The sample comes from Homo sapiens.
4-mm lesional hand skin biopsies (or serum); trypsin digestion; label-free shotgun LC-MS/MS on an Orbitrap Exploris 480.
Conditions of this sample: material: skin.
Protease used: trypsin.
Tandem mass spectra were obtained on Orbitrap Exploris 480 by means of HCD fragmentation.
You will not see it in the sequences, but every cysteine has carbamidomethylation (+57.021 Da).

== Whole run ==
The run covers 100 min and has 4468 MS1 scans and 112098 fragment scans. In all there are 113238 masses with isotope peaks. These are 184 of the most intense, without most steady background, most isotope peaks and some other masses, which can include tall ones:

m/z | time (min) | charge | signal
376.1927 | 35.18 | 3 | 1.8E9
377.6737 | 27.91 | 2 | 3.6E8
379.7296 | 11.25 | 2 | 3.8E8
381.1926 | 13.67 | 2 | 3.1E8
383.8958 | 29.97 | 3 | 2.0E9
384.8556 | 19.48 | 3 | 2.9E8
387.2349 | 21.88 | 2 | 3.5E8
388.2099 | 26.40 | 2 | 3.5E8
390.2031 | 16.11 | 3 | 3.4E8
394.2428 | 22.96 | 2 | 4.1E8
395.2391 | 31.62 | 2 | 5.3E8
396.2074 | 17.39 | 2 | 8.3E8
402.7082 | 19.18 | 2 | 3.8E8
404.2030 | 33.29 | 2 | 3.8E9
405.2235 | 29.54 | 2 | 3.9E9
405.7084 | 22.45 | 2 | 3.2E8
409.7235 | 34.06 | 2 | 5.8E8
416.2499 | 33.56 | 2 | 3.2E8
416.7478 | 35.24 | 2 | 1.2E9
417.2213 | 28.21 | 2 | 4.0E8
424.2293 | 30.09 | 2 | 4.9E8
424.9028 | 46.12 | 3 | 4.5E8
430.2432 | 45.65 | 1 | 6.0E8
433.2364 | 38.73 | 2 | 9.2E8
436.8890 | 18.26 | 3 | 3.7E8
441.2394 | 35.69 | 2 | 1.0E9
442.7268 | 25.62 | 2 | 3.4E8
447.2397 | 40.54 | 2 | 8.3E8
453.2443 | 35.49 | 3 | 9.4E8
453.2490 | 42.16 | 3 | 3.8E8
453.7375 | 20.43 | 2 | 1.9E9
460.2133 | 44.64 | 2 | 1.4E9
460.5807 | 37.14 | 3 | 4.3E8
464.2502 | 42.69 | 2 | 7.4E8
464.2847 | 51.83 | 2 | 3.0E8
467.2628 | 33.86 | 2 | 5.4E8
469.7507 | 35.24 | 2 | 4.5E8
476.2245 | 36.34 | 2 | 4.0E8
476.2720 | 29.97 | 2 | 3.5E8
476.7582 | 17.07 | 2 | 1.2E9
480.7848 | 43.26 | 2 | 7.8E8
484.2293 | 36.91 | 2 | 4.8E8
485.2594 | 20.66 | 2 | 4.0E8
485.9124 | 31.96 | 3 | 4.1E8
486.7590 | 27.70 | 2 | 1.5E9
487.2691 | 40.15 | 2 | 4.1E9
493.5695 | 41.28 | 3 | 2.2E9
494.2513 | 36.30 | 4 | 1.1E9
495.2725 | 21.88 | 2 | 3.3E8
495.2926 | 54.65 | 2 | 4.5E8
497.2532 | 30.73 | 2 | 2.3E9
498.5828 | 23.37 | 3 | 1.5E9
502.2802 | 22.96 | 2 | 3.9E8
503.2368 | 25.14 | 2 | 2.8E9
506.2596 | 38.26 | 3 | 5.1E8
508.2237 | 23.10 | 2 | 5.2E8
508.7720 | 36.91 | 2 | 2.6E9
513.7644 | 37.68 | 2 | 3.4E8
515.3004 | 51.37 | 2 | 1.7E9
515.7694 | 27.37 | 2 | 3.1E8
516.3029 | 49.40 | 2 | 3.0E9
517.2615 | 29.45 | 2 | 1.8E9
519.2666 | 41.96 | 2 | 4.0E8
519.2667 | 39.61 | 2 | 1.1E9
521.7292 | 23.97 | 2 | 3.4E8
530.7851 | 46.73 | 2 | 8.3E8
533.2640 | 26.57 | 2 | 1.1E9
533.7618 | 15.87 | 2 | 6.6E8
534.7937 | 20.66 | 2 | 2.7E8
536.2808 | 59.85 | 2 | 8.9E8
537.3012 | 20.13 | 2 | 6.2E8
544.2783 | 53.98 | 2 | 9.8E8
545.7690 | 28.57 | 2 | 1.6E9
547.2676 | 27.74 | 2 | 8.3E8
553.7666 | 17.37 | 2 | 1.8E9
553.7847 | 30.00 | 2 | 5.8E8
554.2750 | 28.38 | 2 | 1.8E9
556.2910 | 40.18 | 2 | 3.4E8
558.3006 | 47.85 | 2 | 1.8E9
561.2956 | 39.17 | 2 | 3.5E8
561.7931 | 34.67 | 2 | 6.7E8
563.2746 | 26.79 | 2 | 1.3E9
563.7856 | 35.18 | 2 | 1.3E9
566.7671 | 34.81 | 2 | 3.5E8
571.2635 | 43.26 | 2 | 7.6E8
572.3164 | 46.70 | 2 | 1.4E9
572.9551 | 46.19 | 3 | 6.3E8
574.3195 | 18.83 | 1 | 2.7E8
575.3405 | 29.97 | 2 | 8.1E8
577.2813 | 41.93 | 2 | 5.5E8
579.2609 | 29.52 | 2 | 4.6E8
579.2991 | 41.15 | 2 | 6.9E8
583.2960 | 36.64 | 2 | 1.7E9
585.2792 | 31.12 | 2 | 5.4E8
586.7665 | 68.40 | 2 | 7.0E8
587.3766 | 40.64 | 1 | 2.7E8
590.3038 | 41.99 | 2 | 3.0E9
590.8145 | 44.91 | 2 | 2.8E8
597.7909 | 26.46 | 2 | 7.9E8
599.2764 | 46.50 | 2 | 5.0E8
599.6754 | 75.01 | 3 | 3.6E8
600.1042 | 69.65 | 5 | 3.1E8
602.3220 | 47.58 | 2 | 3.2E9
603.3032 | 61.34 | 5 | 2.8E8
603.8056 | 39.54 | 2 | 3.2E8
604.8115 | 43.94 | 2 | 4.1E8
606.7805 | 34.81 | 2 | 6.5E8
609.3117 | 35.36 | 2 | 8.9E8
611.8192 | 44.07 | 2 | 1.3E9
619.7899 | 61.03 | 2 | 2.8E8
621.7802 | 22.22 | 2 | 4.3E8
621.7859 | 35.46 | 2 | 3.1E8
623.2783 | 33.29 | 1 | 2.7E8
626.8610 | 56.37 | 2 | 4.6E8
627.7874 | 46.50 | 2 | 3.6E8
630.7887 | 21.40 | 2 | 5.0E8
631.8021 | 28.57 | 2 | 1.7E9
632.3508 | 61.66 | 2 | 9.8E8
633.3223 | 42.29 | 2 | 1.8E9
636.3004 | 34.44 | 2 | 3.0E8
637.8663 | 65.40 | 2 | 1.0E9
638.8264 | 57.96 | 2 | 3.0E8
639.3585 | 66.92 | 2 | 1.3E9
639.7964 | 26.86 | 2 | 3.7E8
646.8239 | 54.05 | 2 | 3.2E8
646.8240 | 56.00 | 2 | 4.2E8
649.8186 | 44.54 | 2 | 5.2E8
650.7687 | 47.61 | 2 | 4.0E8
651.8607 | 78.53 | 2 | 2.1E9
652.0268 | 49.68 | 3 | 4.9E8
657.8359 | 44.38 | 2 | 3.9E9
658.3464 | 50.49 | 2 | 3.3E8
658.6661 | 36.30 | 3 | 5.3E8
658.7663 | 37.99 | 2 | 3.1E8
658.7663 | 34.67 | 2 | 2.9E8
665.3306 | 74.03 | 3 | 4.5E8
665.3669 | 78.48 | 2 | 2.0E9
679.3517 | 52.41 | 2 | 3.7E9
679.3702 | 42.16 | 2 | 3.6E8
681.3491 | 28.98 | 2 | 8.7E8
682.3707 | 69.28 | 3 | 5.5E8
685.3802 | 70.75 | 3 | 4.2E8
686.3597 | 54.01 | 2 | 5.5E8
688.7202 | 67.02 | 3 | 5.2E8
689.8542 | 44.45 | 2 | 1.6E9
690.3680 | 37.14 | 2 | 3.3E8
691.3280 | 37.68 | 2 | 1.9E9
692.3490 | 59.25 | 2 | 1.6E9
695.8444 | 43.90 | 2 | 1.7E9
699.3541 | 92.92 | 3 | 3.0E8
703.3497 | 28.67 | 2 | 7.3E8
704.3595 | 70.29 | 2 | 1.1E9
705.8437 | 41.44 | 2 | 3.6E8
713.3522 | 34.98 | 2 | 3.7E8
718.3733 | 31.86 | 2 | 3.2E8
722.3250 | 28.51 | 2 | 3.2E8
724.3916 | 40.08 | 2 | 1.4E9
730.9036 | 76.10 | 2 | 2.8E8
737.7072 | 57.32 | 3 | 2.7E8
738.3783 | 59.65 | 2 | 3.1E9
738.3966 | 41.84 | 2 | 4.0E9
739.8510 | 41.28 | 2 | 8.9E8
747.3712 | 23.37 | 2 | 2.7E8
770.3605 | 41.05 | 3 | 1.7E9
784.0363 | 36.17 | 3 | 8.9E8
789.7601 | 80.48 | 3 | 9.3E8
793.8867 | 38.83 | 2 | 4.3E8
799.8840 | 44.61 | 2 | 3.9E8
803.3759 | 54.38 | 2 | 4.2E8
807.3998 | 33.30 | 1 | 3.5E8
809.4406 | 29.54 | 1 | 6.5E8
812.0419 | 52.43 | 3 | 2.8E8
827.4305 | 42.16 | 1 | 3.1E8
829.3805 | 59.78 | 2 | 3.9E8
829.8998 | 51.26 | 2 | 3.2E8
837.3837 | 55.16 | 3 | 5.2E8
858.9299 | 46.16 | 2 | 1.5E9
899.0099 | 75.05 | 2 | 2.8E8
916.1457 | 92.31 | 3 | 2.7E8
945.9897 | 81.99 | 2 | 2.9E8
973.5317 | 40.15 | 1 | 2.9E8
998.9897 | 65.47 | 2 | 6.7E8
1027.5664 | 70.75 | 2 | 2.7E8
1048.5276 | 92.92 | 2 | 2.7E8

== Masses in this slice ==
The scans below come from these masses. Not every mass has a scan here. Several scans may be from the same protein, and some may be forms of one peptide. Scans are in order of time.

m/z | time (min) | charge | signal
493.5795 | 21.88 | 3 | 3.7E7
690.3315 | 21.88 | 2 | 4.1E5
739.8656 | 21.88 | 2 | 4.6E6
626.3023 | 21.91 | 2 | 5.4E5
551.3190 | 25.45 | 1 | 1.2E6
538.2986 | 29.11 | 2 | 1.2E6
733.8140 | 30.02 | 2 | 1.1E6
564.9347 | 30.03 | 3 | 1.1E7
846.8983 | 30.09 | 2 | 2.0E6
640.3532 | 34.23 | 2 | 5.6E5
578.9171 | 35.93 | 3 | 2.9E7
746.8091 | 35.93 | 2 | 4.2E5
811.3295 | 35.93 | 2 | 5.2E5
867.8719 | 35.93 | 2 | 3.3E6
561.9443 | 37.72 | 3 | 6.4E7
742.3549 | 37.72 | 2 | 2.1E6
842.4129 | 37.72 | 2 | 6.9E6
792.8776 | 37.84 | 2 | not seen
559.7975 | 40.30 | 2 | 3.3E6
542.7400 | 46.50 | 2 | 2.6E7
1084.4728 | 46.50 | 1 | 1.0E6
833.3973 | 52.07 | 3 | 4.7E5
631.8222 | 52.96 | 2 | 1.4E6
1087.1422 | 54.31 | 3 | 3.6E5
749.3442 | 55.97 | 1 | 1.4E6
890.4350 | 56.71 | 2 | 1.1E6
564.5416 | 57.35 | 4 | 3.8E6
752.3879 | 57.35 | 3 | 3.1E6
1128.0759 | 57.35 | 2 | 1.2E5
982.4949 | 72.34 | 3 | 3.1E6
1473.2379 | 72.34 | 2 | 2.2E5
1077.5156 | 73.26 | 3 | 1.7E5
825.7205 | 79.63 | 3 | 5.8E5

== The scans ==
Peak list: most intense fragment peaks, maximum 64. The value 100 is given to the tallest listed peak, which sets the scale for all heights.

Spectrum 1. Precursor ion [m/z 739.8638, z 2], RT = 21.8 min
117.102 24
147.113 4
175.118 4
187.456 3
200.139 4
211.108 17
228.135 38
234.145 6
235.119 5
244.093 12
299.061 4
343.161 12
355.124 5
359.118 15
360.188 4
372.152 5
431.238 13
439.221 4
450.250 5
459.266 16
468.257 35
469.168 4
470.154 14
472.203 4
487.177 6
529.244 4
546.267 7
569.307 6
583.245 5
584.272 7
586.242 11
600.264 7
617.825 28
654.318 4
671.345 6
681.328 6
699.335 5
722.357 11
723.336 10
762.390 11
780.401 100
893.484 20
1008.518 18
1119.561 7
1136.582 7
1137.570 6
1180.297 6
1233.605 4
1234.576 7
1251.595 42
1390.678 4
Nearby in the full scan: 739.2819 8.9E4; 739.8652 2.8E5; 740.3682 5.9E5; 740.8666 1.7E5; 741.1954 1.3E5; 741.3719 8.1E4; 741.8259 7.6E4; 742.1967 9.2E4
Candidate: VQDQDLPNTPHSK (almost certain)
From: Desmocollin-1 (DSC1, Q08554)
Marked peaks: y7 at 780.401 | y11 at 1251.595 | b2 at 228.135 | y4 at 468.257 | y8 at 893.484 | y9 at 1008.518 | b2-NH3 at 211.108 | internal DQD at 359.118 | b3 at 343.161 | internal QD at 244.093 | y7-H2O at 762.390 | b5 at 586.242 | y11-NH3 at 1234.576 | y10 at 1136.582 | b6-H2O at 681.328 | internal QDQD at 487.177 | y5 at 569.307 | y2 at 234.145 | b6 at 699.335 | internal PH at 235.119 | y4-H2O at 450.250 | internal QDQ at 372.152 | y1 at 147.113 | a2 at 200.139 | internal DQDL at 472.203

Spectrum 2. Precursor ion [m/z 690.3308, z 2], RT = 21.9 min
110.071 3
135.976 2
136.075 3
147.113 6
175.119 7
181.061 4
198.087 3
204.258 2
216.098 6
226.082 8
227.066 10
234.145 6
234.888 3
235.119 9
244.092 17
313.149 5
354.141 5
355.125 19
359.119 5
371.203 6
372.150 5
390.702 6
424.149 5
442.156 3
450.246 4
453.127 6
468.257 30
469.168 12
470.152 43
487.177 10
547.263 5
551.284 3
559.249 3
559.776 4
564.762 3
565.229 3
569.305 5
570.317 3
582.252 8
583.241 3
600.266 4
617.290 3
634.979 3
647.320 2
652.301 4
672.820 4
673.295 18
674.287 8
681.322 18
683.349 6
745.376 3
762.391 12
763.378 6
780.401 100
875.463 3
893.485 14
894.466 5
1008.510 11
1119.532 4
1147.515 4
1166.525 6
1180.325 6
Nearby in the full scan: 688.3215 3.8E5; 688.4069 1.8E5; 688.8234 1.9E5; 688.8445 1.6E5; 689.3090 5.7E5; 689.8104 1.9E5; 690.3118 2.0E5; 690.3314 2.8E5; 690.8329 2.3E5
Relative to scan 1, the neutral mass is about 99.07 Da lighter. The two peak together, so the shorter may have broken off the longer in the ion source. Recurring here: that scan's y1, y2, y4, y5, y7, y8 and y9. Shifted by that mass: scan 1's b3 to 244.092 (b2 here), b5 to 487.177 (b4 here), b6 to 600.266 (b5 here).
Candidate: QDQDLPNTPHSK (almost certain)
From: Desmocollin-1 (DSC1, Q08554)
Marked peaks: y7 at 780.401 | b4-NH3 at 470.152 | y4 at 468.257 | b3-NH3 at 355.125 | precursor-H2O 2+ at 681.322 | b2 at 244.092 | y8 at 893.485 | b4-H2O at 469.168 | y7-H2O at 762.391 | y9 at 1008.510 | b4 at 487.177 | b2-NH3 at 227.066 | internal PH at 235.119 | b5-H2O at 582.252 | b2-H2O at 226.082 | y7-NH3 at 763.378 | y3 at 371.203 | y6 at 683.349 | a2 at 216.098 | y2 at 234.145 | y7 2+ at 390.702 | y1 at 147.113 | y5 at 569.305 | internal DQD at 359.119 | internal PNT at 313.149 | internal PNTPH at 547.263 | b3-H2O at 354.141 | b3 at 372.150 | b5 at 600.266 | y4-H2O at 450.246 | y10-NH3 at 1119.532 | b10-H2O 2+ at 564.762 | b5-NH3 at 583.241 | immonium H at 110.071

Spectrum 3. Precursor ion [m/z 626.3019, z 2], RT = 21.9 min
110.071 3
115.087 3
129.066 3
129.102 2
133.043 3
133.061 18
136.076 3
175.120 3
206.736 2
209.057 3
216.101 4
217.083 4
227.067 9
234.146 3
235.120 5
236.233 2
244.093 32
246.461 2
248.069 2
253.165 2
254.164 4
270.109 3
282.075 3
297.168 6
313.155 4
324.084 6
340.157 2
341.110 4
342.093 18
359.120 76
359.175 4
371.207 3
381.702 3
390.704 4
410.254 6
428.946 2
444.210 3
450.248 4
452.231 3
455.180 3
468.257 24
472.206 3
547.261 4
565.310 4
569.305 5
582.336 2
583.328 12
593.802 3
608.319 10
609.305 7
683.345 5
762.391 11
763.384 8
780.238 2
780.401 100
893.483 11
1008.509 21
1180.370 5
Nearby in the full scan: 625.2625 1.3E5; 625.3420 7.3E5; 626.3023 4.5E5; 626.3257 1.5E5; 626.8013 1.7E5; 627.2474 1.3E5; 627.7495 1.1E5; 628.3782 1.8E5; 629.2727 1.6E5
Relative to scan 2, the neutral mass is about 128.06 Da lighter. Recurring here: that scan's y3, y4, y5, y6, y7, y7 2+, y8 and y9. Moved by the same mass: that scan's b3 to 244.093 (b2 here), b4 to 359.120 (b3 here), b5 to 472.206 (b4 here).
Candidate: DQDLPNTPHSK (almost certain)
From: Desmocollin-1 (DSC1, Q08554)
Marked peaks: y7 at 780.401 | b3 at 359.120 | b2 at 244.093 | y4 at 468.257 | y9 at 1008.509 | b3-NH3 at 342.093 | y8 at 893.483 | y7-H2O at 762.391 | b2-NH3 at 227.067 | internal PH at 235.120 | y5 at 569.305 | y6 at 683.345 | y7 2+ at 390.704 | y4-H2O at 450.248 | internal PNTPH at 547.261 | a2 at 216.101 | b3-H2O at 341.110 | b4 at 472.206 | b4-NH3 at 455.180 | a4 at 444.210 | y3 at 371.207 | immonium H at 110.071 | y2 at 234.146 | y7-H2O 2+ at 381.702 | y1-H2O at 129.102

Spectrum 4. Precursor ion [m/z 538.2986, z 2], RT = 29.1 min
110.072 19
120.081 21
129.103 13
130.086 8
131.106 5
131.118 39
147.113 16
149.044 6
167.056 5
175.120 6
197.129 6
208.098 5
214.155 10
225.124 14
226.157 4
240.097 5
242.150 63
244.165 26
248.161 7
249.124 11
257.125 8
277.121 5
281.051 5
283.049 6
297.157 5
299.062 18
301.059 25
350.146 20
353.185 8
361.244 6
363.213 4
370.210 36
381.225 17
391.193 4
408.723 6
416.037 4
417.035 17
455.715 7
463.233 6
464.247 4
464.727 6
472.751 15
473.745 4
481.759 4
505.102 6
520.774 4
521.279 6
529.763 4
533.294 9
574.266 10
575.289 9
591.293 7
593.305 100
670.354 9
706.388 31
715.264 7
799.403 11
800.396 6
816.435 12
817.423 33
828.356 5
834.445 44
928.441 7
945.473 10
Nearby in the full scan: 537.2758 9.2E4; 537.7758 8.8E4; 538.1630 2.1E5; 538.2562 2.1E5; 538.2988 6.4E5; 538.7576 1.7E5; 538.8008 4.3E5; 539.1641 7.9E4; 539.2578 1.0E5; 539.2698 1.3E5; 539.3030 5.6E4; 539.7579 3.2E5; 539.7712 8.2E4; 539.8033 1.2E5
Candidate: LQQIPDHPK (almost certain)
From: Desmocollin-1 (DSC1, Q08554)
Marked peaks: y5 at 593.305 | b2 at 242.150 | y7 at 834.445 | b3 at 370.210 | y7-NH3 at 817.423 | y6 at 706.388 | y2 at 244.165 | internal PDH at 350.146 | immonium H at 110.072 | y3 at 381.225 | y1 at 147.113 | y8-H2O 2+ at 472.751 | b2-NH3 at 225.124 | y1-H2O at 129.103 | y7-H2O at 816.435 | y8-NH3 at 945.473 | a2 at 214.155 | y5-H2O at 575.289 | y1-NH3 at 130.086 | b3-NH3 at 353.185 | internal QQ at 257.125 | internal IPDH at 463.233 | y7-H2O 2+ at 408.723 | y5 2+ at 297.157 | y3-H2O at 363.213 | y2-H2O at 226.157 | y8 2+ at 481.759

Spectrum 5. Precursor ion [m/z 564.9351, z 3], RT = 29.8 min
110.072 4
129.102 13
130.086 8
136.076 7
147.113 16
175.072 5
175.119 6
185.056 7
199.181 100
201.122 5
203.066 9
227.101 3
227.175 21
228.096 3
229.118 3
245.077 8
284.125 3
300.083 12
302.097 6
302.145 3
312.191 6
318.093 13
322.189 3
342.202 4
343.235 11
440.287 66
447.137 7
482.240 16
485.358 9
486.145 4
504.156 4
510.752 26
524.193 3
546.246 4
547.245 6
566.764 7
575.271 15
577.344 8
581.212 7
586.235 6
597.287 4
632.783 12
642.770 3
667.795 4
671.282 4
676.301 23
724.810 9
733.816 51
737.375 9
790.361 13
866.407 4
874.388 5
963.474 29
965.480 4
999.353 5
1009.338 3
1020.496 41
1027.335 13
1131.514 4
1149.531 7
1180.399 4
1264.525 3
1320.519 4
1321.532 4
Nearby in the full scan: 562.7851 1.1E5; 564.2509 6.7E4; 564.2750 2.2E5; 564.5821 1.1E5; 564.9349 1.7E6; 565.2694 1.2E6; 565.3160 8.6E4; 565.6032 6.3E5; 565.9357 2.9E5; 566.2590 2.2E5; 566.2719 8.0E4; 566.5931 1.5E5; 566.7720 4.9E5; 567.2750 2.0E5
Candidate: IIDSDEGPECHPPVK (almost certain)
From: Desmocollin-1 (DSC1, Q08554)
Marked peaks: a2 at 199.181 | y4 at 440.287 | y13 2+ at 733.816 | y9 at 1020.496 | y8 at 963.474 | y9 2+ at 510.752 | y12 2+ at 676.301 | b2 at 227.175 | y1 at 147.113 | y8 2+ at 482.240 | y10 2+ at 575.271 | y1-H2O at 129.102 | internal DSD at 318.093 | y14 2+ at 790.361 | y11 2+ at 632.783 | internal DSD-H2O at 300.083 | y3 at 343.235 | y13-H2O 2+ at 724.810 | internal DS at 203.066 | y6 at 737.375 | y5 at 577.344 | y1-NH3 at 130.086 | internal DE at 245.077 | y10-NH3 2+ at 566.764 | internal DS-H2O at 185.056 | y10 at 1149.531 | internal DSDE at 447.137 | internal DEG at 302.097 | internal DS-CO at 175.072 | internal ID-CO at 201.122 | immonium H at 110.072 | y10-H2O at 1131.514 | b3 at 342.202 | y12-NH3 2+ at 667.795 | internal ID at 229.118 | internal PECH at 524.193 | internal EGP at 284.125 | internal PE at 227.101

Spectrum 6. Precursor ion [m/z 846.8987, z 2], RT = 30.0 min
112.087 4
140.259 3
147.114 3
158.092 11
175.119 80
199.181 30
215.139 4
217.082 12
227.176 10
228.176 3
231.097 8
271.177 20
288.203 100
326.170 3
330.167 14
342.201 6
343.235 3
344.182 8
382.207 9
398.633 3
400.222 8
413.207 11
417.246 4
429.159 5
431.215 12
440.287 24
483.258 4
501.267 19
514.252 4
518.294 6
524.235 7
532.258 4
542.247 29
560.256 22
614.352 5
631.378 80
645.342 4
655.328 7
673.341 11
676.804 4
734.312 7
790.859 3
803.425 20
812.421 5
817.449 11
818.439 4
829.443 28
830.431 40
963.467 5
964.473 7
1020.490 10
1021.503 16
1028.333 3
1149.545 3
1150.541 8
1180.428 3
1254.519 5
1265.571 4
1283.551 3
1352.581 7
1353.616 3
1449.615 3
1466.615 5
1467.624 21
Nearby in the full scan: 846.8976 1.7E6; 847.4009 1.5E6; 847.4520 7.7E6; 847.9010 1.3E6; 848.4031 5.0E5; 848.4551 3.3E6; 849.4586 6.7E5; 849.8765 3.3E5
Same neutral mass as scan 5, in a different charge state and at about the same time. Recurring here: scan 5's b2, b3, y1, y3, y4, y8, y9 and y10.
Candidate: IIDSDEGPECHPPVK (highly likely)
From: Desmocollin-1 (DSC1, Q08554)
Marked peaks: a2 at 199.181 | y4 at 440.287 | b2 at 227.176 | y9 at 1020.490 | b3 at 342.201 | y8 at 963.467 | y13 at 1466.615 | y10 at 1149.545 | y13-NH3 at 1449.615 | y1 at 147.114 | y3 at 343.235

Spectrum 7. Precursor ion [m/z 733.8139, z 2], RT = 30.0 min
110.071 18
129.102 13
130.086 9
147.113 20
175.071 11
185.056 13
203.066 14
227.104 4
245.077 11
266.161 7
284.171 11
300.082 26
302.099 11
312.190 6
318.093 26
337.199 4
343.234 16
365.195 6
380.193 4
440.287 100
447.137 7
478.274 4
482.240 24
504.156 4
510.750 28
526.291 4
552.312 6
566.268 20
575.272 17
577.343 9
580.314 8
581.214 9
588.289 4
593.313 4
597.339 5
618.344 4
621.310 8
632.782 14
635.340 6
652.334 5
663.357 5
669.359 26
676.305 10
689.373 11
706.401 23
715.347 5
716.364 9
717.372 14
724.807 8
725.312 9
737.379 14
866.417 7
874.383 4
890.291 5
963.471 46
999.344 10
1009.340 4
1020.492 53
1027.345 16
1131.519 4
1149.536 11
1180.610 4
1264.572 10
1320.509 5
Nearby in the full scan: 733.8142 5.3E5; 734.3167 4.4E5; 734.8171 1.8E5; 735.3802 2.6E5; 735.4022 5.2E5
Compared with scan 6, this peptide measures about 226.17 Da lighter. The peaks in common include scan 6's y1, y3, y4, y8, y9 and y10.
Candidate: DSDEGPECHPPVK (almost certain)
From: Desmocollin-1 (DSC1, Q08554)
Marked peaks: y4 at 440.287 | y9 at 1020.492 | y8 at 963.471 | y9 2+ at 510.750 | b3-H2O at 300.082 | b3 at 318.093 | y8 2+ at 482.240 | y1 at 147.113 | y10-H2O 2+ at 566.268 | immonium H at 110.071 | y10 2+ at 575.272 | y3 at 343.234 | b9 at 1027.345 | y11 2+ at 632.782 | b2 at 203.066 | y6 at 737.379 | y1-H2O at 129.102 | b2-H2O at 185.056 | y10 at 1149.536 | a2 at 175.071 | internal DEG at 302.099 | internal DE at 245.077 | a9 at 999.344 | y12 2+ at 676.305 | y11 at 1264.572 | y5 at 577.343 | y1-NH3 at 130.086 | precursor-H2O 2+ isotope at 725.312 | precursor-H2O 2+ at 724.807 | y7 at 866.417 | b4 at 447.137 | b8 at 890.291 | b12 at 1320.509 | internal PE at 227.104 | b5 at 504.156 | y10-H2O at 1131.519 | b9-H2O at 1009.340

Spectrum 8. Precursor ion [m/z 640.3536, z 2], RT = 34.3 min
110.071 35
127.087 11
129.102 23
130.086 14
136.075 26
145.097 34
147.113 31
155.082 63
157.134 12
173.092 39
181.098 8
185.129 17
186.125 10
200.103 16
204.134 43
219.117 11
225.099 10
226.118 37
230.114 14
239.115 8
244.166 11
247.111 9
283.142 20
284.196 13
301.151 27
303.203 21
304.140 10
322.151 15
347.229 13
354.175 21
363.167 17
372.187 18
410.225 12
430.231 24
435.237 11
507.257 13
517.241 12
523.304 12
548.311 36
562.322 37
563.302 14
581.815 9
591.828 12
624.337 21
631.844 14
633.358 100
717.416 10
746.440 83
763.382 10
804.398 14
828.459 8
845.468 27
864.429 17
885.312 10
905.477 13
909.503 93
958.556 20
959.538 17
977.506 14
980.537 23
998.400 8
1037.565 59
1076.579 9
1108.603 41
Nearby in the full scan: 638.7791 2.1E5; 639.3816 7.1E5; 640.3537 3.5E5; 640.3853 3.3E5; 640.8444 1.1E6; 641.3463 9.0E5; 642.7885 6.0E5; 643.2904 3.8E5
Candidate: PSHLQAETLVGK (almost certain)
From: Desmocollin-1 (DSC1, Q08554)
Marked peaks: y2 at 204.134 | y10 2+ at 548.311 | immonium H at 110.071 | y1 at 147.113 | y8 at 845.468 | y1-H2O at 129.102 | y3 at 303.203 | y9 at 958.556 | b8 at 864.429 | b3 at 322.151 | b9 at 977.506 | precursor-NH3 2+ at 631.844 | b5 at 563.302 | y1-NH3 at 130.086 | y11 2+ at 591.828 | b4 at 435.237 | y7 at 717.416 | b3-H2O at 304.140 | b7 at 763.382 | y2-H2O at 186.125 | b10 at 1076.579 | y8-NH3 at 828.459

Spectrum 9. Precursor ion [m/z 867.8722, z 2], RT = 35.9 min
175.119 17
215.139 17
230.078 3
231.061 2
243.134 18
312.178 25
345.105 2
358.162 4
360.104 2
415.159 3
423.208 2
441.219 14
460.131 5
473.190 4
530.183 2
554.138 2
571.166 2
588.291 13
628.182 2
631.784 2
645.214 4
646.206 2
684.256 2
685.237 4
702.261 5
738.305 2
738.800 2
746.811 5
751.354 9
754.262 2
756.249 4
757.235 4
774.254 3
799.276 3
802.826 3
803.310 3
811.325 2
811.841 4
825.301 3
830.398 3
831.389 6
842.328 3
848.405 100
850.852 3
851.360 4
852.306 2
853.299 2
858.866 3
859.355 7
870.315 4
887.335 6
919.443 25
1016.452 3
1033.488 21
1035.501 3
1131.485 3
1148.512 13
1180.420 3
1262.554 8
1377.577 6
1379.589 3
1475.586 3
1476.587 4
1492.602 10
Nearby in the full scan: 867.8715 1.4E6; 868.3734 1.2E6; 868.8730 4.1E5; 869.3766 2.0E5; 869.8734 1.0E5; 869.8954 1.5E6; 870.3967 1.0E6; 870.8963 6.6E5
Candidate: IEDDNDNAPYFEHR (almost certain)
From: Desmocollin-1 (DSC1, Q08554)
Marked peaks: y6 at 848.405 | y2 at 312.178 | y7 at 919.443 | y8 at 1033.488 | b2 at 243.134 | a2 at 215.139 | y1 at 175.119 | y3 at 441.219 | y4 at 588.291 | y9 at 1148.512 | y12 at 1492.602 | y5 at 751.354 | y10 at 1262.554 | precursor-NH3 2+ at 859.355 | y6-NH3 at 831.389 | b8 at 887.335 | y11 at 1377.577 | y12 2+ at 746.811 | internal DDND at 460.131 | b6 at 702.261 | b8-NH3 at 870.315 | b3 at 358.162 | y12-NH3 isotope at 1476.587 | b6-NH3 at 685.237 | b4 at 473.190 | internal DN at 230.078 | y13-NH3 2+ at 802.826 | y12-NH3 at 1475.586 | y6-H2O at 830.398 | b7-NH3 at 799.276 | y9-NH3 at 1131.485 | y8-NH3 at 1016.452 | internal NDNA at 415.159 | precursor-H2O 2+ at 858.866 | y12-NH3 2+ isotope at 738.800 | internal EDD at 360.104 | y10 2+ at 631.784 | y3-H2O at 423.208 | y13 2+ at 811.325 | internal DD at 231.061 | internal DDN at 345.105 | b6-H2O at 684.256 | y12-NH3 2+ at 738.305

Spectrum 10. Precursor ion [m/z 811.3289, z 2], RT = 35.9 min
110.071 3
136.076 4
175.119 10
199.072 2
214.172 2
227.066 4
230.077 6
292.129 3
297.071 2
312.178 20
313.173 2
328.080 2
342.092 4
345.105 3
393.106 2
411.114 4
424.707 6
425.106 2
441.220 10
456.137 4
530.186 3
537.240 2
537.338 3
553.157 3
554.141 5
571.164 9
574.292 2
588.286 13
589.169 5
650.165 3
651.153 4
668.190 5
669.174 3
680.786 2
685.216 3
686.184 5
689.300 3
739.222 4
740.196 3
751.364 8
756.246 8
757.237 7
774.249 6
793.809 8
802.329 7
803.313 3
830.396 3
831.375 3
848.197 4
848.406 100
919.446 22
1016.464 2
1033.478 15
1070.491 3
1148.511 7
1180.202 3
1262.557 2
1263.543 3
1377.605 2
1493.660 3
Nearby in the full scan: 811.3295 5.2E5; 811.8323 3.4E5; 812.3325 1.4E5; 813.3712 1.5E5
Against scan 9, this peptide measures about 113.09 Da lighter. The two peak together, so the shorter may have broken off the longer in the ion source. The peaks in common include that scan's y4, y5, y6, y7, y8, y9, y10 and y11. Moved by the same mass: scan 9's b6 to 589.169 (b5 here), b8 to 774.249 (b7 here).
Candidate: EDDNDNAPYFEHR (almost certain)
From: Desmocollin-1 (DSC1, Q08554)
Marked peaks: y6 at 848.406 | y7 at 919.446 | y2 at 312.178 | y8 at 1033.478 | y4 at 588.286 | y1 at 175.119 | y3 at 441.220 | b5-H2O at 571.164 | b7-H2O at 756.246 | y5 at 751.364 | y9 at 1148.511 | b7-NH3 at 757.237 | precursor-H2O 2+ at 802.329 | b7 at 774.249 | y6 2+ at 424.707 | internal DN at 230.077 | b6-NH3 at 686.184 | b5 at 589.169 | b4-H2O at 456.137 | b3-H2O at 342.092 | immonium Y at 136.076 | b2-H2O at 227.066 | y11 2+ at 689.300 | y6-H2O at 830.396 | b6-H2O at 685.216 | internal DDN at 345.105 | y6-NH3 at 831.375 | immonium H at 110.071 | y11-NH3 2+ at 680.786 | y10 at 1262.557 | y11 at 1377.605 | y8-NH3 at 1016.464

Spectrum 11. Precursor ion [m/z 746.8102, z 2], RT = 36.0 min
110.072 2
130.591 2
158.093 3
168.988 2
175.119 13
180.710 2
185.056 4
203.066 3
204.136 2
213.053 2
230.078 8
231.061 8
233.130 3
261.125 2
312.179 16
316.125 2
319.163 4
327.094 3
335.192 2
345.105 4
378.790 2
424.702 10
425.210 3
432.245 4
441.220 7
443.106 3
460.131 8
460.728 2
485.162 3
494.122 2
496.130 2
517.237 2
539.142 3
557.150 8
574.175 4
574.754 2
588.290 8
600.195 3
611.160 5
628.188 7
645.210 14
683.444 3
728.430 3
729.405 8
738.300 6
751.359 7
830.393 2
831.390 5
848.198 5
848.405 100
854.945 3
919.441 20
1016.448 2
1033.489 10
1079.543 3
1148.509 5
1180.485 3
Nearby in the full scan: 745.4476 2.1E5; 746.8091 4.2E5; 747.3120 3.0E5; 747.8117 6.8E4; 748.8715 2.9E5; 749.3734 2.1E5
Compared with scan 10, this peptide measures about 129.04 Da lighter. The two peak together, so the shorter may have broken off the longer in the ion source. Recurring here: that scan's y3, y4, y5, y6, y6 2+, y7, y8 and y9. Moved by the same mass: scan 10's b5 to 460.131 (b4 here), b7 to 645.210 (b6 here).
Candidate: DDNDNAPYFEHR (almost certain)
From: Desmocollin-1 (DSC1, Q08554)
Marked peaks: y6 at 848.405 | y7 at 919.441 | y2 at 312.179 | b6 at 645.210 | y1 at 175.119 | y8 at 1033.489 | y6 2+ at 424.702 | b2 at 231.061 | b5-NH3 at 557.150 | b4 at 460.131 | internal DN at 230.078 | y4 at 588.290 | y5 at 751.359 | b6-NH3 at 628.188 | y3 at 441.220 | precursor-NH3 2+ at 738.300 | y9 at 1148.509 | b5 at 574.175 | b3 at 345.105 | b4-NH3 at 443.106 | a2 at 203.066 | b3-H2O at 327.094 | internal PY-CO at 233.130 | y1-NH3 at 158.093 | y6-H2O at 830.393 | y8-NH3 at 1016.448 | immonium H at 110.072 | internal PY at 261.125 | b2-H2O at 213.053 | y9 2+ at 574.754

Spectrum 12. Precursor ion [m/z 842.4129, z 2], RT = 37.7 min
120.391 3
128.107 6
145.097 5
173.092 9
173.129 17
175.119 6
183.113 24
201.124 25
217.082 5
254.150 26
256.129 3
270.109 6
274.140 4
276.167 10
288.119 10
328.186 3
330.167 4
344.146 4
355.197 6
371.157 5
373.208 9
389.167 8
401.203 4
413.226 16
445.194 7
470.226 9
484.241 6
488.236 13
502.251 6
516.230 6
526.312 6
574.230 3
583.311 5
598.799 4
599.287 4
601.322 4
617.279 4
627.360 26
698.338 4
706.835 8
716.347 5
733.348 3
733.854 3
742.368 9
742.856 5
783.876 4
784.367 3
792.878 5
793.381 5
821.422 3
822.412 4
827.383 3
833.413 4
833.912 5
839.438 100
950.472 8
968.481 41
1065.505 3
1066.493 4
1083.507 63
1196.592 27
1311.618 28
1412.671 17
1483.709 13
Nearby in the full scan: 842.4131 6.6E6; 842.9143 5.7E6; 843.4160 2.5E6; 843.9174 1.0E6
Candidate: VTATDLDEPDTLHTR (almost certain)
From: Desmocollin-1 (DSC1, Q08554)
Marked peaks: y7 at 839.438 | y9 at 1083.507 | y8 at 968.481 | y11 at 1311.618 | y10 at 1196.592 | y5 at 627.360 | b3-H2O at 254.150 | b2 at 201.124 | b2-H2O at 183.113 | y12 at 1412.671 | a2 at 173.129 | y3 at 413.226 | y13 at 1483.709 | b5 at 488.236 | y2 at 276.167 | internal ATD at 288.119 | internal TA at 173.092 | b5-H2O at 470.226 | b4 at 373.208 | internal TATD at 389.167 | y8-H2O at 950.472 | y12 2+ at 706.835 | internal TDLD at 445.194 | internal ATD-H2O at 270.109 | y1 at 175.119 | y4 at 526.312 | b4-H2O at 355.197 | y14 2+ isotope at 793.381 | precursor-H2O 2+ isotope at 833.912 | internal TA-CO at 145.097 | b7 at 716.347 | b6-H2O at 583.311 | internal TD at 217.082 | y14 2+ at 792.878 | internal TDL at 330.167 | b6 at 601.322 | b7-H2O at 698.338 | y10 2+ at 598.799 | y14-H2O 2+ at 783.876 | internal DLD at 344.146 | precursor-H2O 2+ at 833.413 | internal ATDL at 401.203 | internal TAT at 274.140 | y7-NH3 at 822.412 | y14-NH3 2+ at 784.367 | y13-H2O 2+ isotope at 733.854 | y13-H2O 2+ at 733.348 | y9-H2O at 1065.505 | y7-H2O at 821.422 | internal TAT-H2O at 256.129 | b8-H2O at 827.383

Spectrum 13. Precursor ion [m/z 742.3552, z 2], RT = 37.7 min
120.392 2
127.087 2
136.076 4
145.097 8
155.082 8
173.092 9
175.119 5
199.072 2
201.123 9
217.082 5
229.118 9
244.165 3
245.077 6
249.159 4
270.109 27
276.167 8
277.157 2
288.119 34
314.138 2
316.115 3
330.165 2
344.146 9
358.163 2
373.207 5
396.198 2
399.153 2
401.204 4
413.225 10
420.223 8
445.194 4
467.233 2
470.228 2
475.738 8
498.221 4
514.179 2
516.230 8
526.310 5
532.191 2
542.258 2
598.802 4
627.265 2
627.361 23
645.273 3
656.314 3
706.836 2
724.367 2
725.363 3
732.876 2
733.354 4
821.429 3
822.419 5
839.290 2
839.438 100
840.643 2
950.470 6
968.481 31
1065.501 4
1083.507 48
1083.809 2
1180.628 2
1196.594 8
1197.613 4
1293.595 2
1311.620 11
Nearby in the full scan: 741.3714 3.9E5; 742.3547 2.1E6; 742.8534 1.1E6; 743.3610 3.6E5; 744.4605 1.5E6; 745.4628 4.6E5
Relative to scan 12, the neutral mass is about 200.12 Da lighter. The two peak together, so the shorter may have broken off the longer in the ion source. Recurring here: scan 12's y5, y7, y8, y9, y10, y10 2+, y11 and y12 2+. Shifted by that mass: that scan's b4 to 173.092 (b2 here), b5 to 288.119 (b3 here), b6 to 401.204 (b4 here), b7 to 516.230 (b5 here).
Candidate: ATDLDEPDTLHTR (almost certain)
From: Desmocollin-1 (DSC1, Q08554)
Marked peaks: y7 at 839.438 | y9 at 1083.507 | b3 at 288.119 | y8 at 968.481 | b3-H2O at 270.109 | y5 at 627.361 | y11 at 1311.620 | y3 at 413.225 | b2 at 173.092 | internal DL-CO at 201.123 | internal DL at 229.118 | internal DLD at 344.146 | y10 at 1196.594 | y2 at 276.167 | b2-H2O at 155.082 | a2 at 145.097 | y8-H2O 2+ at 475.738 | y7 2+ at 420.223 | b5 at 516.230 | internal DE at 245.077 | y8-H2O at 950.470 | internal TD at 217.082 | y4 at 526.310 | y1 at 175.119 | a4 at 373.207 | y7-NH3 at 822.419 | internal TDLD at 445.194 | b5-H2O at 498.221 | precursor-H2O 2+ at 733.354 | y10 2+ at 598.802 | y9-H2O at 1065.501 | b4 at 401.204 | y11 2+ at 656.314 | y6-NH3 at 725.363 | b6 at 645.273 | y7-H2O at 821.429 | y9 2+ at 542.258 | internal PDT at 314.138 | internal TDL at 330.165 | internal LDE at 358.163 | internal TD-H2O at 199.072 | y3-NH3 at 396.198 | y12 2+ at 706.836 | b6-H2O at 627.265

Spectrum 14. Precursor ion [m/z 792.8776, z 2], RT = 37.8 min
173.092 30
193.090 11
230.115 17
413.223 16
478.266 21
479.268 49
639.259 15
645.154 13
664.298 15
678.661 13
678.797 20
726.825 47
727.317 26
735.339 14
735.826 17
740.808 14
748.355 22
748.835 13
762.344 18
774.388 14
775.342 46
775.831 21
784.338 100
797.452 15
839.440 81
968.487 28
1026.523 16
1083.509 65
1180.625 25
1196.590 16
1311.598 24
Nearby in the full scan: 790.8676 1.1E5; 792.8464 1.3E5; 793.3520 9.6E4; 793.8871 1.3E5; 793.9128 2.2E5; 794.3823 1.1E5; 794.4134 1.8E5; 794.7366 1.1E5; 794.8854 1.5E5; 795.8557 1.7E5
Against scan 12, this peptide measures about 99.07 Da lighter. The peaks in common include that scan's y3, y7, y8, y9 and y10.
Candidate: TATDLDEPDTLHTR (almost certain)
From: Desmocollin-1 (DSC1, Q08554)
Marked peaks: y7 at 839.440 | y9 at 1083.509 | b2 at 173.092 | y8 at 968.487 | y3 at 413.223 | y10 at 1196.590

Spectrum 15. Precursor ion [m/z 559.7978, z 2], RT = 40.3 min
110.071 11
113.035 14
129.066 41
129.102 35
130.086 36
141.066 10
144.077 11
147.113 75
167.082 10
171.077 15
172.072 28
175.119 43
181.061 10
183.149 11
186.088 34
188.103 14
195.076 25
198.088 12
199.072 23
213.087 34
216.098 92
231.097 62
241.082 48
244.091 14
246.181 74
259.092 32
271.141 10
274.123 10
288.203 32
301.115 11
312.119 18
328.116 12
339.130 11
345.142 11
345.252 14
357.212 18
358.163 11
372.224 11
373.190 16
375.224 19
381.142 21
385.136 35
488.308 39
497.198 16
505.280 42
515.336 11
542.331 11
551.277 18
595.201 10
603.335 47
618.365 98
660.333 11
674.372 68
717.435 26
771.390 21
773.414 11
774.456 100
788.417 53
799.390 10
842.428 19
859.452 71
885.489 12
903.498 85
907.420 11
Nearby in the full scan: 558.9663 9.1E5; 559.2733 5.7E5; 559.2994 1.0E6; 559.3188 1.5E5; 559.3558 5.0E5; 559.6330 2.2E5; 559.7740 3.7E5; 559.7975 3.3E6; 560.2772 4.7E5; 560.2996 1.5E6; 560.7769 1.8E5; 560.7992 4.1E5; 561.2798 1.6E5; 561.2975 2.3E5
Candidate: TNEGVLCVVK (almost certain)
From: Desmocollin-1 (DSC1, Q08554) (or a close relative)
Marked peaks: y7 at 774.456 | y5 at 618.365 | b2 at 216.098 | y8 at 903.498 | y1 at 147.113 | y2 at 246.181 | y4 at 505.280 | y1-NH3 at 130.086 | b4-NH3 at 385.136 | y1-H2O at 129.102 | y6 at 717.435 | b2-NH3 at 199.072 | internal VLC at 373.190 | a2 at 188.103 | y3 at 345.252 | internal NE at 244.091 | y8-H2O at 885.489 | b3-NH3 at 328.116 | b2-H2O at 198.088 | b3 at 345.142 | internal NEG at 301.115 | internal LC at 274.123

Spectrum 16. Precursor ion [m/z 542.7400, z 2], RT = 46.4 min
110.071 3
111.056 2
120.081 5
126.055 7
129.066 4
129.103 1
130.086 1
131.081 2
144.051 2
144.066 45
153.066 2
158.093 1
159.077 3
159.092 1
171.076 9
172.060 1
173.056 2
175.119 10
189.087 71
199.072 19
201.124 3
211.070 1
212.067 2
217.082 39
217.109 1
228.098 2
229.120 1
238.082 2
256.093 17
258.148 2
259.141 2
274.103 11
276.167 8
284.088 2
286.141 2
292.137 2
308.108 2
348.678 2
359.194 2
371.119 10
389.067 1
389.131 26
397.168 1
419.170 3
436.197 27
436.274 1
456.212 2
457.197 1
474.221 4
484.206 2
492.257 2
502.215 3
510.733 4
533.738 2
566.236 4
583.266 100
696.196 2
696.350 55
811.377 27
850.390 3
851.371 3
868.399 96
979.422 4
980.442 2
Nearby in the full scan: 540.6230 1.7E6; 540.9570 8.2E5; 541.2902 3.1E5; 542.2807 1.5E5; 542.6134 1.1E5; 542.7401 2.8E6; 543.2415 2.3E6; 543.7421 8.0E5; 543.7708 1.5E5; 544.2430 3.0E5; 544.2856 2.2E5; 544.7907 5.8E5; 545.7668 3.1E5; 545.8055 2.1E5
Candidate: DTGDIFCTR (almost certain)
From: Desmocollin-1 (DSC1, Q08554)
Marked peaks: y4 at 583.266 | y7 at 868.399 | a2 at 189.087 | y5 at 696.350 | b2 at 217.082 | y3 at 436.197 | y6 at 811.377 | b4 at 389.131 | b2-H2O at 199.072 | b3-H2O at 256.093 | b3 at 274.103 | b4-H2O at 371.119 | y1 at 175.119 | y2 at 276.167 | immonium F at 120.081 | y4-NH3 at 566.236 | a5 at 474.221 | y3-NH3 at 419.170 | b5 at 502.215 | internal DI-CO at 201.124 | y7-NH3 at 851.371 | y7-H2O at 850.390 | internal TG at 159.077 | internal GD at 173.056 | y2-NH3 at 259.141 | internal GDI at 286.141 | y5 2+ at 348.678 | y4 2+ at 292.137 | precursor-H2O 2+ at 533.738 | internal FC at 308.108 | b5-H2O at 484.206 | internal TG-CO at 131.081 | internal DI at 229.120 | y1-NH3 at 158.093

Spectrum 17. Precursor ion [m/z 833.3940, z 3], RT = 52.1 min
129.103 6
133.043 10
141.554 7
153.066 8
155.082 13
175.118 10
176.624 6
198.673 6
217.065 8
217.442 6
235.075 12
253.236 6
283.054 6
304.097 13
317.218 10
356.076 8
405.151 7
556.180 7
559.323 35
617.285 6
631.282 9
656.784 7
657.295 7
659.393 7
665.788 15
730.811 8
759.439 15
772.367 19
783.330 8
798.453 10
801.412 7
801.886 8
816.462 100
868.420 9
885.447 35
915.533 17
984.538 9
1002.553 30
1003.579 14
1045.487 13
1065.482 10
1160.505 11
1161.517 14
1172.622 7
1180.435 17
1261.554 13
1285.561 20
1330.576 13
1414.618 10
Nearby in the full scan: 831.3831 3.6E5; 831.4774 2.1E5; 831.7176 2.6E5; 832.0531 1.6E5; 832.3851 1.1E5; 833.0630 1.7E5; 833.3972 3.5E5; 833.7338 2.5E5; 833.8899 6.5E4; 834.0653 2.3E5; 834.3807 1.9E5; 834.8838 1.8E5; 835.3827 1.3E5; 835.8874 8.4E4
Candidate: LPMQTSNICDTSM(ox)SVGTVGGQGIK selected as M+1 (highly likely)
From: Desmocollin-1 (DSC1, Q08554)
Marked peaks: y9 at 816.462 | y6 at 559.323 | b8 at 885.447 | y11 at 1002.553 | b7 at 772.367 | y10 at 915.533 | y8 at 759.439 | b10 isotope at 1161.517 | b12-H2O at 1330.576 | b11 at 1261.554 | b9 at 1045.487 | internal SM(ox) at 235.075 | b10 at 1160.505 | y9-H2O at 798.453 | immonium C(cam) at 133.043 | y3 at 317.218 | y11-H2O at 984.538 | b8-NH3 at 868.420 | internal SM(ox)-H2O at 217.065 | y13-CH4SO at 1172.622 | y1-H2O at 129.103

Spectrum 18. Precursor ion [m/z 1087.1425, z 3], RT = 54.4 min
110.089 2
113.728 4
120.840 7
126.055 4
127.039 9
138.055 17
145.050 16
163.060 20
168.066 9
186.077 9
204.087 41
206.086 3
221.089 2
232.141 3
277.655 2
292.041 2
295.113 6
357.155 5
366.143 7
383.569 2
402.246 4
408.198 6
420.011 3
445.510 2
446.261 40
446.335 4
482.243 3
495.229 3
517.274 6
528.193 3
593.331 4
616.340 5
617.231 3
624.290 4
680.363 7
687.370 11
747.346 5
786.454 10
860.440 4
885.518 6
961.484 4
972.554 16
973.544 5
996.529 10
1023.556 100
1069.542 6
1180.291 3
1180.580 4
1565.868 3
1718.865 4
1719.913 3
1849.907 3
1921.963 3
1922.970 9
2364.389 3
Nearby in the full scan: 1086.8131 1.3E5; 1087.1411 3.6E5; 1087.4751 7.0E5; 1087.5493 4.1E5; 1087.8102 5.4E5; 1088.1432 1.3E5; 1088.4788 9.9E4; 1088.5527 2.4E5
Candidate: NNQYN(HexNAc2Hex7)ISVVAVDAVGR (highly likely)
From: Desmocollin-1 (DSC1, Q08554)
Marked peaks: ox HexNAc at 204.087 | ox HexNAc fragment at 138.055 | y10 at 972.554 | y7 at 687.370 | y8 at 786.454 | ox HexNAc-2H2O at 168.066 | ox HexNAc-H2O at 186.077 | ox HexHexNAc at 366.143 | y5 at 517.274 | y9 at 885.518 | b3 at 357.155 | b6 at 747.346 | y6 at 616.340 | Y1 2+ at 961.484 | y4 at 402.246 | Y0 at 1718.865 | ox Hex2HexNAc at 528.193 | y2 at 232.141 | Y1 at 1921.963 | b5-NH3 at 617.231

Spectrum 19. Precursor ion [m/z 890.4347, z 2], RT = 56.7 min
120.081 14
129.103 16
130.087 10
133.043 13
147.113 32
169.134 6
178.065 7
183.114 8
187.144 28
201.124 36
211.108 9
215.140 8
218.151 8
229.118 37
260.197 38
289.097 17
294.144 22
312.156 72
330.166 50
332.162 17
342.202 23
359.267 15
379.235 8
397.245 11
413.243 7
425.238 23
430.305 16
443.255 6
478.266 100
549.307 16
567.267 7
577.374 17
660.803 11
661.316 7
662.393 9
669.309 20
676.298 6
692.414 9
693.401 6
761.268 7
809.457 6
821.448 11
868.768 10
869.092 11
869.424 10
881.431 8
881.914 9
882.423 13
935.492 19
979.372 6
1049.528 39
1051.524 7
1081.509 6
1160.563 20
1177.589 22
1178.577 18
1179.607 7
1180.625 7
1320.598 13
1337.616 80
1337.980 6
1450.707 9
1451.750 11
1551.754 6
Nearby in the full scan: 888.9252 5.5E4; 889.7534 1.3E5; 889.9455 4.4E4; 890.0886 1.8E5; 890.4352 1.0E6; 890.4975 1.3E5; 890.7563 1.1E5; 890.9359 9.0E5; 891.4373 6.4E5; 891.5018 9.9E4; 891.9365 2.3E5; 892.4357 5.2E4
Candidate: EVTICQNNEDFAVLK (almost certain)
From: Desmocollin-1 (DSC1, Q08554)
Marked peaks: y11 at 1337.616 | b3-H2O at 312.156 | b3 at 330.166 | y9 at 1049.528 | y2 at 260.197 | b2 at 229.118 | a2 at 201.124 | y1 at 147.113 | internal TI-CO at 187.144 | b4-H2O at 425.238 | y10 at 1177.589 | y11 2+ at 669.309 | y10-NH3 at 1160.563 | y8 at 935.492 | internal CQ at 289.097 | y5 at 577.374 | y1-H2O at 129.103 | y4 at 430.305 | y3 at 359.267 | immonium F at 120.081 | precursor-NH3 2+ isotope at 882.423 | immonium C(cam) at 133.043 | y11-NH3 at 1320.598 | y11-NH3 2+ at 660.803 | y7 at 821.448 | y1-NH3 at 130.087 | precursor-NH3 2+ at 881.914 | b2-H2O at 211.108 | y12 at 1450.707 | precursor-H2O 2+ at 881.431 | internal TI at 215.140 | b4 at 443.255 | y13 at 1551.754

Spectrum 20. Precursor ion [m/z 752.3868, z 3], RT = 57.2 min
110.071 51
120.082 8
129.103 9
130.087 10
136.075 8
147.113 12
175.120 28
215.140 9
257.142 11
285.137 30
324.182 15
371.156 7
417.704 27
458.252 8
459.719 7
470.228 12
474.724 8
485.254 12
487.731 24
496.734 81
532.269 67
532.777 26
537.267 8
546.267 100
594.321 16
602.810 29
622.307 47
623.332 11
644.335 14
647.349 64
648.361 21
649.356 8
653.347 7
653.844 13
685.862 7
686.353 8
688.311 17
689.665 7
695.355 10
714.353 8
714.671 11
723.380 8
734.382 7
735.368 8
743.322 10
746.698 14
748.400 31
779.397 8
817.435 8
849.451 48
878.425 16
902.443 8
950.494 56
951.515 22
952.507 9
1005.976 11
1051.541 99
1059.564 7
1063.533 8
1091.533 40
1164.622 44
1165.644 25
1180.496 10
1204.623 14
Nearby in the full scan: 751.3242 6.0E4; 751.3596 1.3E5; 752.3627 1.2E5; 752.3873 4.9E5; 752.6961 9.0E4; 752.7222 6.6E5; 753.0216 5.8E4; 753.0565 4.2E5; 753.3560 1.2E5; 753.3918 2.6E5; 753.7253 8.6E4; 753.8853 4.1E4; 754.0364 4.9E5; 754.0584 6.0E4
Candidate: HFSIHPDTGVITTTTPFLDR (almost certain)
From: Desmocollin-1 (DSC1, Q08554)
Marked peaks: b10 2+ at 546.267 | y9 at 1051.541 | b9 2+ at 496.734 | y5 at 647.349 | y8 at 950.494 | immonium H at 110.071 | y7 at 849.451 | b5 at 622.307 | y10 at 1164.622 | b10 at 1091.533 | y6 at 748.400 | b2 at 285.137 | b11 2+ at 602.810 | y1 at 175.120 | b7 2+ at 417.704 | b9-H2O 2+ at 487.731 | a5 at 594.321 | y5 2+ at 324.182 | b12-H2O 2+ at 644.335 | b11 at 1204.623 | precursor-NH3 3+ at 746.698 | internal PDTGV at 470.228 | b4 at 485.254 | a2 at 257.142 | internal IT at 215.140 | b10-H2O 2+ at 537.267 | a10 at 1063.533 | y15 2+ at 817.435 | immonium F at 120.082 | internal PDTG at 371.156 | y19 2+ at 1059.564

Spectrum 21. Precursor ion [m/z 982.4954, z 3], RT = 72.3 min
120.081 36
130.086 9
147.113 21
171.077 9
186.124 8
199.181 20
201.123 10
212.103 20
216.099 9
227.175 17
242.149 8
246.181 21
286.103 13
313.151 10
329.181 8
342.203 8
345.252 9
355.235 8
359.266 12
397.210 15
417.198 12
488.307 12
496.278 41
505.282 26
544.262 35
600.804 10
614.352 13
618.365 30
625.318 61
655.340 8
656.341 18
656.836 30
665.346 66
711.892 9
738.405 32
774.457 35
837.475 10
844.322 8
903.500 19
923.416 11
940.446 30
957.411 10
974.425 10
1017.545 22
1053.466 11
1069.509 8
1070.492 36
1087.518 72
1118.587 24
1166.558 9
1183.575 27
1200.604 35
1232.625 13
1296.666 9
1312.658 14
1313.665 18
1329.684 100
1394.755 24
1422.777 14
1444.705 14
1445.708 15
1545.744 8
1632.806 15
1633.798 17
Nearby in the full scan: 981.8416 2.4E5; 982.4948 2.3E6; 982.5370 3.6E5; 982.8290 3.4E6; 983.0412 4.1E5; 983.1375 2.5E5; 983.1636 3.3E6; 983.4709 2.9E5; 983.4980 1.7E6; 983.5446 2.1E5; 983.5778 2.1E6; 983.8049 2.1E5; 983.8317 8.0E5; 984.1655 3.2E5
Against scan 15, this peptide measures about 1826.88 Da heavier. The peaks in common include scan 15's y1, y2, y3, y4, y5, y7 and y8.
Candidate: ILQGNENGNFIISTDPNTNEGVLCVVK (almost certain)
From: Desmocollin-1 (DSC1, Q08554)
Marked peaks: y12 at 1329.684 | b10 at 1087.518 | y12 2+ at 665.346 | b10-NH3 at 1070.492 | immonium F at 120.081 | y7 at 774.457 | b11 at 1200.604 | y12-NH3 2+ at 656.836 | b9 at 940.446 | y5 at 618.365 | b11-NH3 at 1183.575 | y4 at 505.282 | y10 at 1118.587 | y9 at 1017.545 | y2 at 246.181 | y1 at 147.113 | internal PN at 212.103 | a2 at 199.181 | y8 at 903.500 | y12-NH3 isotope at 1313.665 | y12-H2O 2+ at 656.341 | b2 at 227.175 | y15 isotope at 1633.798 | y15 at 1632.806 | y13 isotope at 1445.708 | y13 at 1444.705 | y12-NH3 at 1312.658 | y11 at 1232.625 | internal ISTD at 417.198 | b9-NH3 at 923.416 | internal PNT at 313.151 | internal IS at 201.123 | y1-NH3 at 130.086 | internal NT at 216.099 | b12-NH3 at 1296.666 | y3 at 345.252 | y14 at 1545.744 | b6 at 655.340 | b10-H2O at 1069.509 | internal LQ at 242.149 | b3 at 355.235

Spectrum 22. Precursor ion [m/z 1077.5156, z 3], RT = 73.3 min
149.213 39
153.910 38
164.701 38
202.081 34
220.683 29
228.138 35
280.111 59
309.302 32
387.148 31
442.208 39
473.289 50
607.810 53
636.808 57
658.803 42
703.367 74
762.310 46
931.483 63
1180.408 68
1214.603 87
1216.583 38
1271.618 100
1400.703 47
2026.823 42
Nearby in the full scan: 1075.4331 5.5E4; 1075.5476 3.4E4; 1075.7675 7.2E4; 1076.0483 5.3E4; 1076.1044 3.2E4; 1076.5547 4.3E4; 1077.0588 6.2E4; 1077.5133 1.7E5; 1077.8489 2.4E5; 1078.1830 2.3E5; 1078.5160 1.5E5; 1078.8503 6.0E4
Candidate: CFPEDIAQQNLIVSNTEGPGEEVTEANIR (about even)
From: Desmocollin-1 (DSC1, Q08554), if the peptide is right
Marked peaks: y12 at 1271.618 | y11 at 1214.603 | y6 at 703.367 | y8 at 931.483 | a2 at 280.111 | y11 2+ at 607.810 | y4 at 473.289 | b6 at 762.310 | internal SN at 202.081 | b3-H2O at 387.148

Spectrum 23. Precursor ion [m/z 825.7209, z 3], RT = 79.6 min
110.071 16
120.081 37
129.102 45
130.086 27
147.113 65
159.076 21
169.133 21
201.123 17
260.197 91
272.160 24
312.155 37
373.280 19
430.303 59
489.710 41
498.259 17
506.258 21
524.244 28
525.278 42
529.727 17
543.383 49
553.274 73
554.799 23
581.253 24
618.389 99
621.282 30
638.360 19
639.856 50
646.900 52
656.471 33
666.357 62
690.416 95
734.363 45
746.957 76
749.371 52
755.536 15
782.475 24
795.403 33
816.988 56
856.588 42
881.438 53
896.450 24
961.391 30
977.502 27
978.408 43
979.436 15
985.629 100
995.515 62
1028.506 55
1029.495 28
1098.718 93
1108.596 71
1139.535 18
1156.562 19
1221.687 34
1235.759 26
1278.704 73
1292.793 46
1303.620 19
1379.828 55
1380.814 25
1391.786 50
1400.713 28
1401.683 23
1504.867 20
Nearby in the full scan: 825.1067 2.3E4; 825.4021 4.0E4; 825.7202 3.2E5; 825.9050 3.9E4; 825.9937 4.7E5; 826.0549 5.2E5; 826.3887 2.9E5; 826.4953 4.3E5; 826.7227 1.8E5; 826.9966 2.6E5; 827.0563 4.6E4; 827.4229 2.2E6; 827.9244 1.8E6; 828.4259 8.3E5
Candidate: PVDPDGPENGPPFQFFLDNSASK (almost certain)
From: Desmocollin-1 (DSC1, Q08554)
Marked peaks: y1 at 147.113 | y9 at 1028.506 | y8 at 881.438 | y13 2+ at 749.371 | y7 at 734.363 | y1-H2O at 129.102 | b10 at 978.408 | b3 at 312.155 | immonium F at 120.081 | b10-NH3 at 961.391 | y6 at 621.282 | b5 at 524.244 | y1-NH3 at 130.086 | b6 at 581.253 | a2 at 169.133 | y5 at 506.258 | y10 at 1156.562 | y11 at 1303.620 | y10-NH3 at 1139.535

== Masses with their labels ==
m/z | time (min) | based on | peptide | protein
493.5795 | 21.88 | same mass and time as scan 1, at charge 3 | VQDQDLPNTPHSK | DSC1
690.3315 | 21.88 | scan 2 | QDQDLPNTPHSK | DSC1
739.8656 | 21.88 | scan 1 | VQDQDLPNTPHSK | DSC1
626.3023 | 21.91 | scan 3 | DQDLPNTPHSK | DSC1
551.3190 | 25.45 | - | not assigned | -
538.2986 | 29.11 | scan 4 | LQQIPDHPK | DSC1
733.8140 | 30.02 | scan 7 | DSDEGPECHPPVK | DSC1
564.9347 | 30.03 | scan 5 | IIDSDEGPECHPPVK | DSC1
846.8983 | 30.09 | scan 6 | IIDSDEGPECHPPVK | DSC1
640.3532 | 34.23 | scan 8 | PSHLQAETLVGK | DSC1
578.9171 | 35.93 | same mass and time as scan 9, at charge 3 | IEDDNDNAPYFEHR | DSC1
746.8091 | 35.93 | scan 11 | DDNDNAPYFEHR | DSC1
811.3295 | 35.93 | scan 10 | EDDNDNAPYFEHR | DSC1
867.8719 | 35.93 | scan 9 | IEDDNDNAPYFEHR | DSC1
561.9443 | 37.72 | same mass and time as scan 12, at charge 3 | VTATDLDEPDTLHTR | DSC1
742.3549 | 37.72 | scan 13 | ATDLDEPDTLHTR | DSC1
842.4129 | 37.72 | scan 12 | VTATDLDEPDTLHTR | DSC1
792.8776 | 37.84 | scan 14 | TATDLDEPDTLHTR | DSC1
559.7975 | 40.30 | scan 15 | TNEGVLCVVK | DSC1 (or a close relative)
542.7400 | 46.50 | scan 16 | DTGDIFCTR | DSC1
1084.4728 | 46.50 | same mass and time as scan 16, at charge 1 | DTGDIFCTR | DSC1
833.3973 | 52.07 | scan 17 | LPMQTSNICDTSM(ox)SVGTVGGQGIK selected as M+1 | DSC1
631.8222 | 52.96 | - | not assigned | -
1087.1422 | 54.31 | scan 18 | NNQYN(HexNAc2Hex7)ISVVAVDAVGR | DSC1
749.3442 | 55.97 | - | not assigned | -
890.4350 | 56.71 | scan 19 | EVTICQNNEDFAVLK | DSC1
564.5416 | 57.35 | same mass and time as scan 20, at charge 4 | HFSIHPDTGVITTTTPFLDR | DSC1
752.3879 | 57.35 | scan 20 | HFSIHPDTGVITTTTPFLDR | DSC1
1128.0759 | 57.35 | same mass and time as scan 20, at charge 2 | HFSIHPDTGVITTTTPFLDR | DSC1
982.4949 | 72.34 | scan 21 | ILQGNENGNFIISTDPNTNEGVLCVVK | DSC1
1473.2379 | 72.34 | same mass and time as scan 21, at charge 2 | ILQGNENGNFIISTDPNTNEGVLCVVK | DSC1
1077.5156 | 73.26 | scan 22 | CFPEDIAQQNLIVSNTEGPGEEVTEANIR (uncertain) | DSC1, if the peptide is right
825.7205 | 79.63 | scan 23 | PVDPDGPENGPPFQFFLDNSASK | DSC1

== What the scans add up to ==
- Scans 1, 2, 3, 4, 5, 6, 7, 8, 9, 10, 11, 12, 13, 14, 15, 16, 17, 18, 19, 20, 21 and 23: 21 peptides of Desmocollin-1 (DSC1, Q08554). These scans cover residues 38-49, 190-198, 232-245, 264-278, 284-312, 377-389, 394-420, 462-476, 542-557, 580-617 and 752-775 of its 894 residues. 1 of the peptides could also come from a close relative. Scan 22 may belong here too.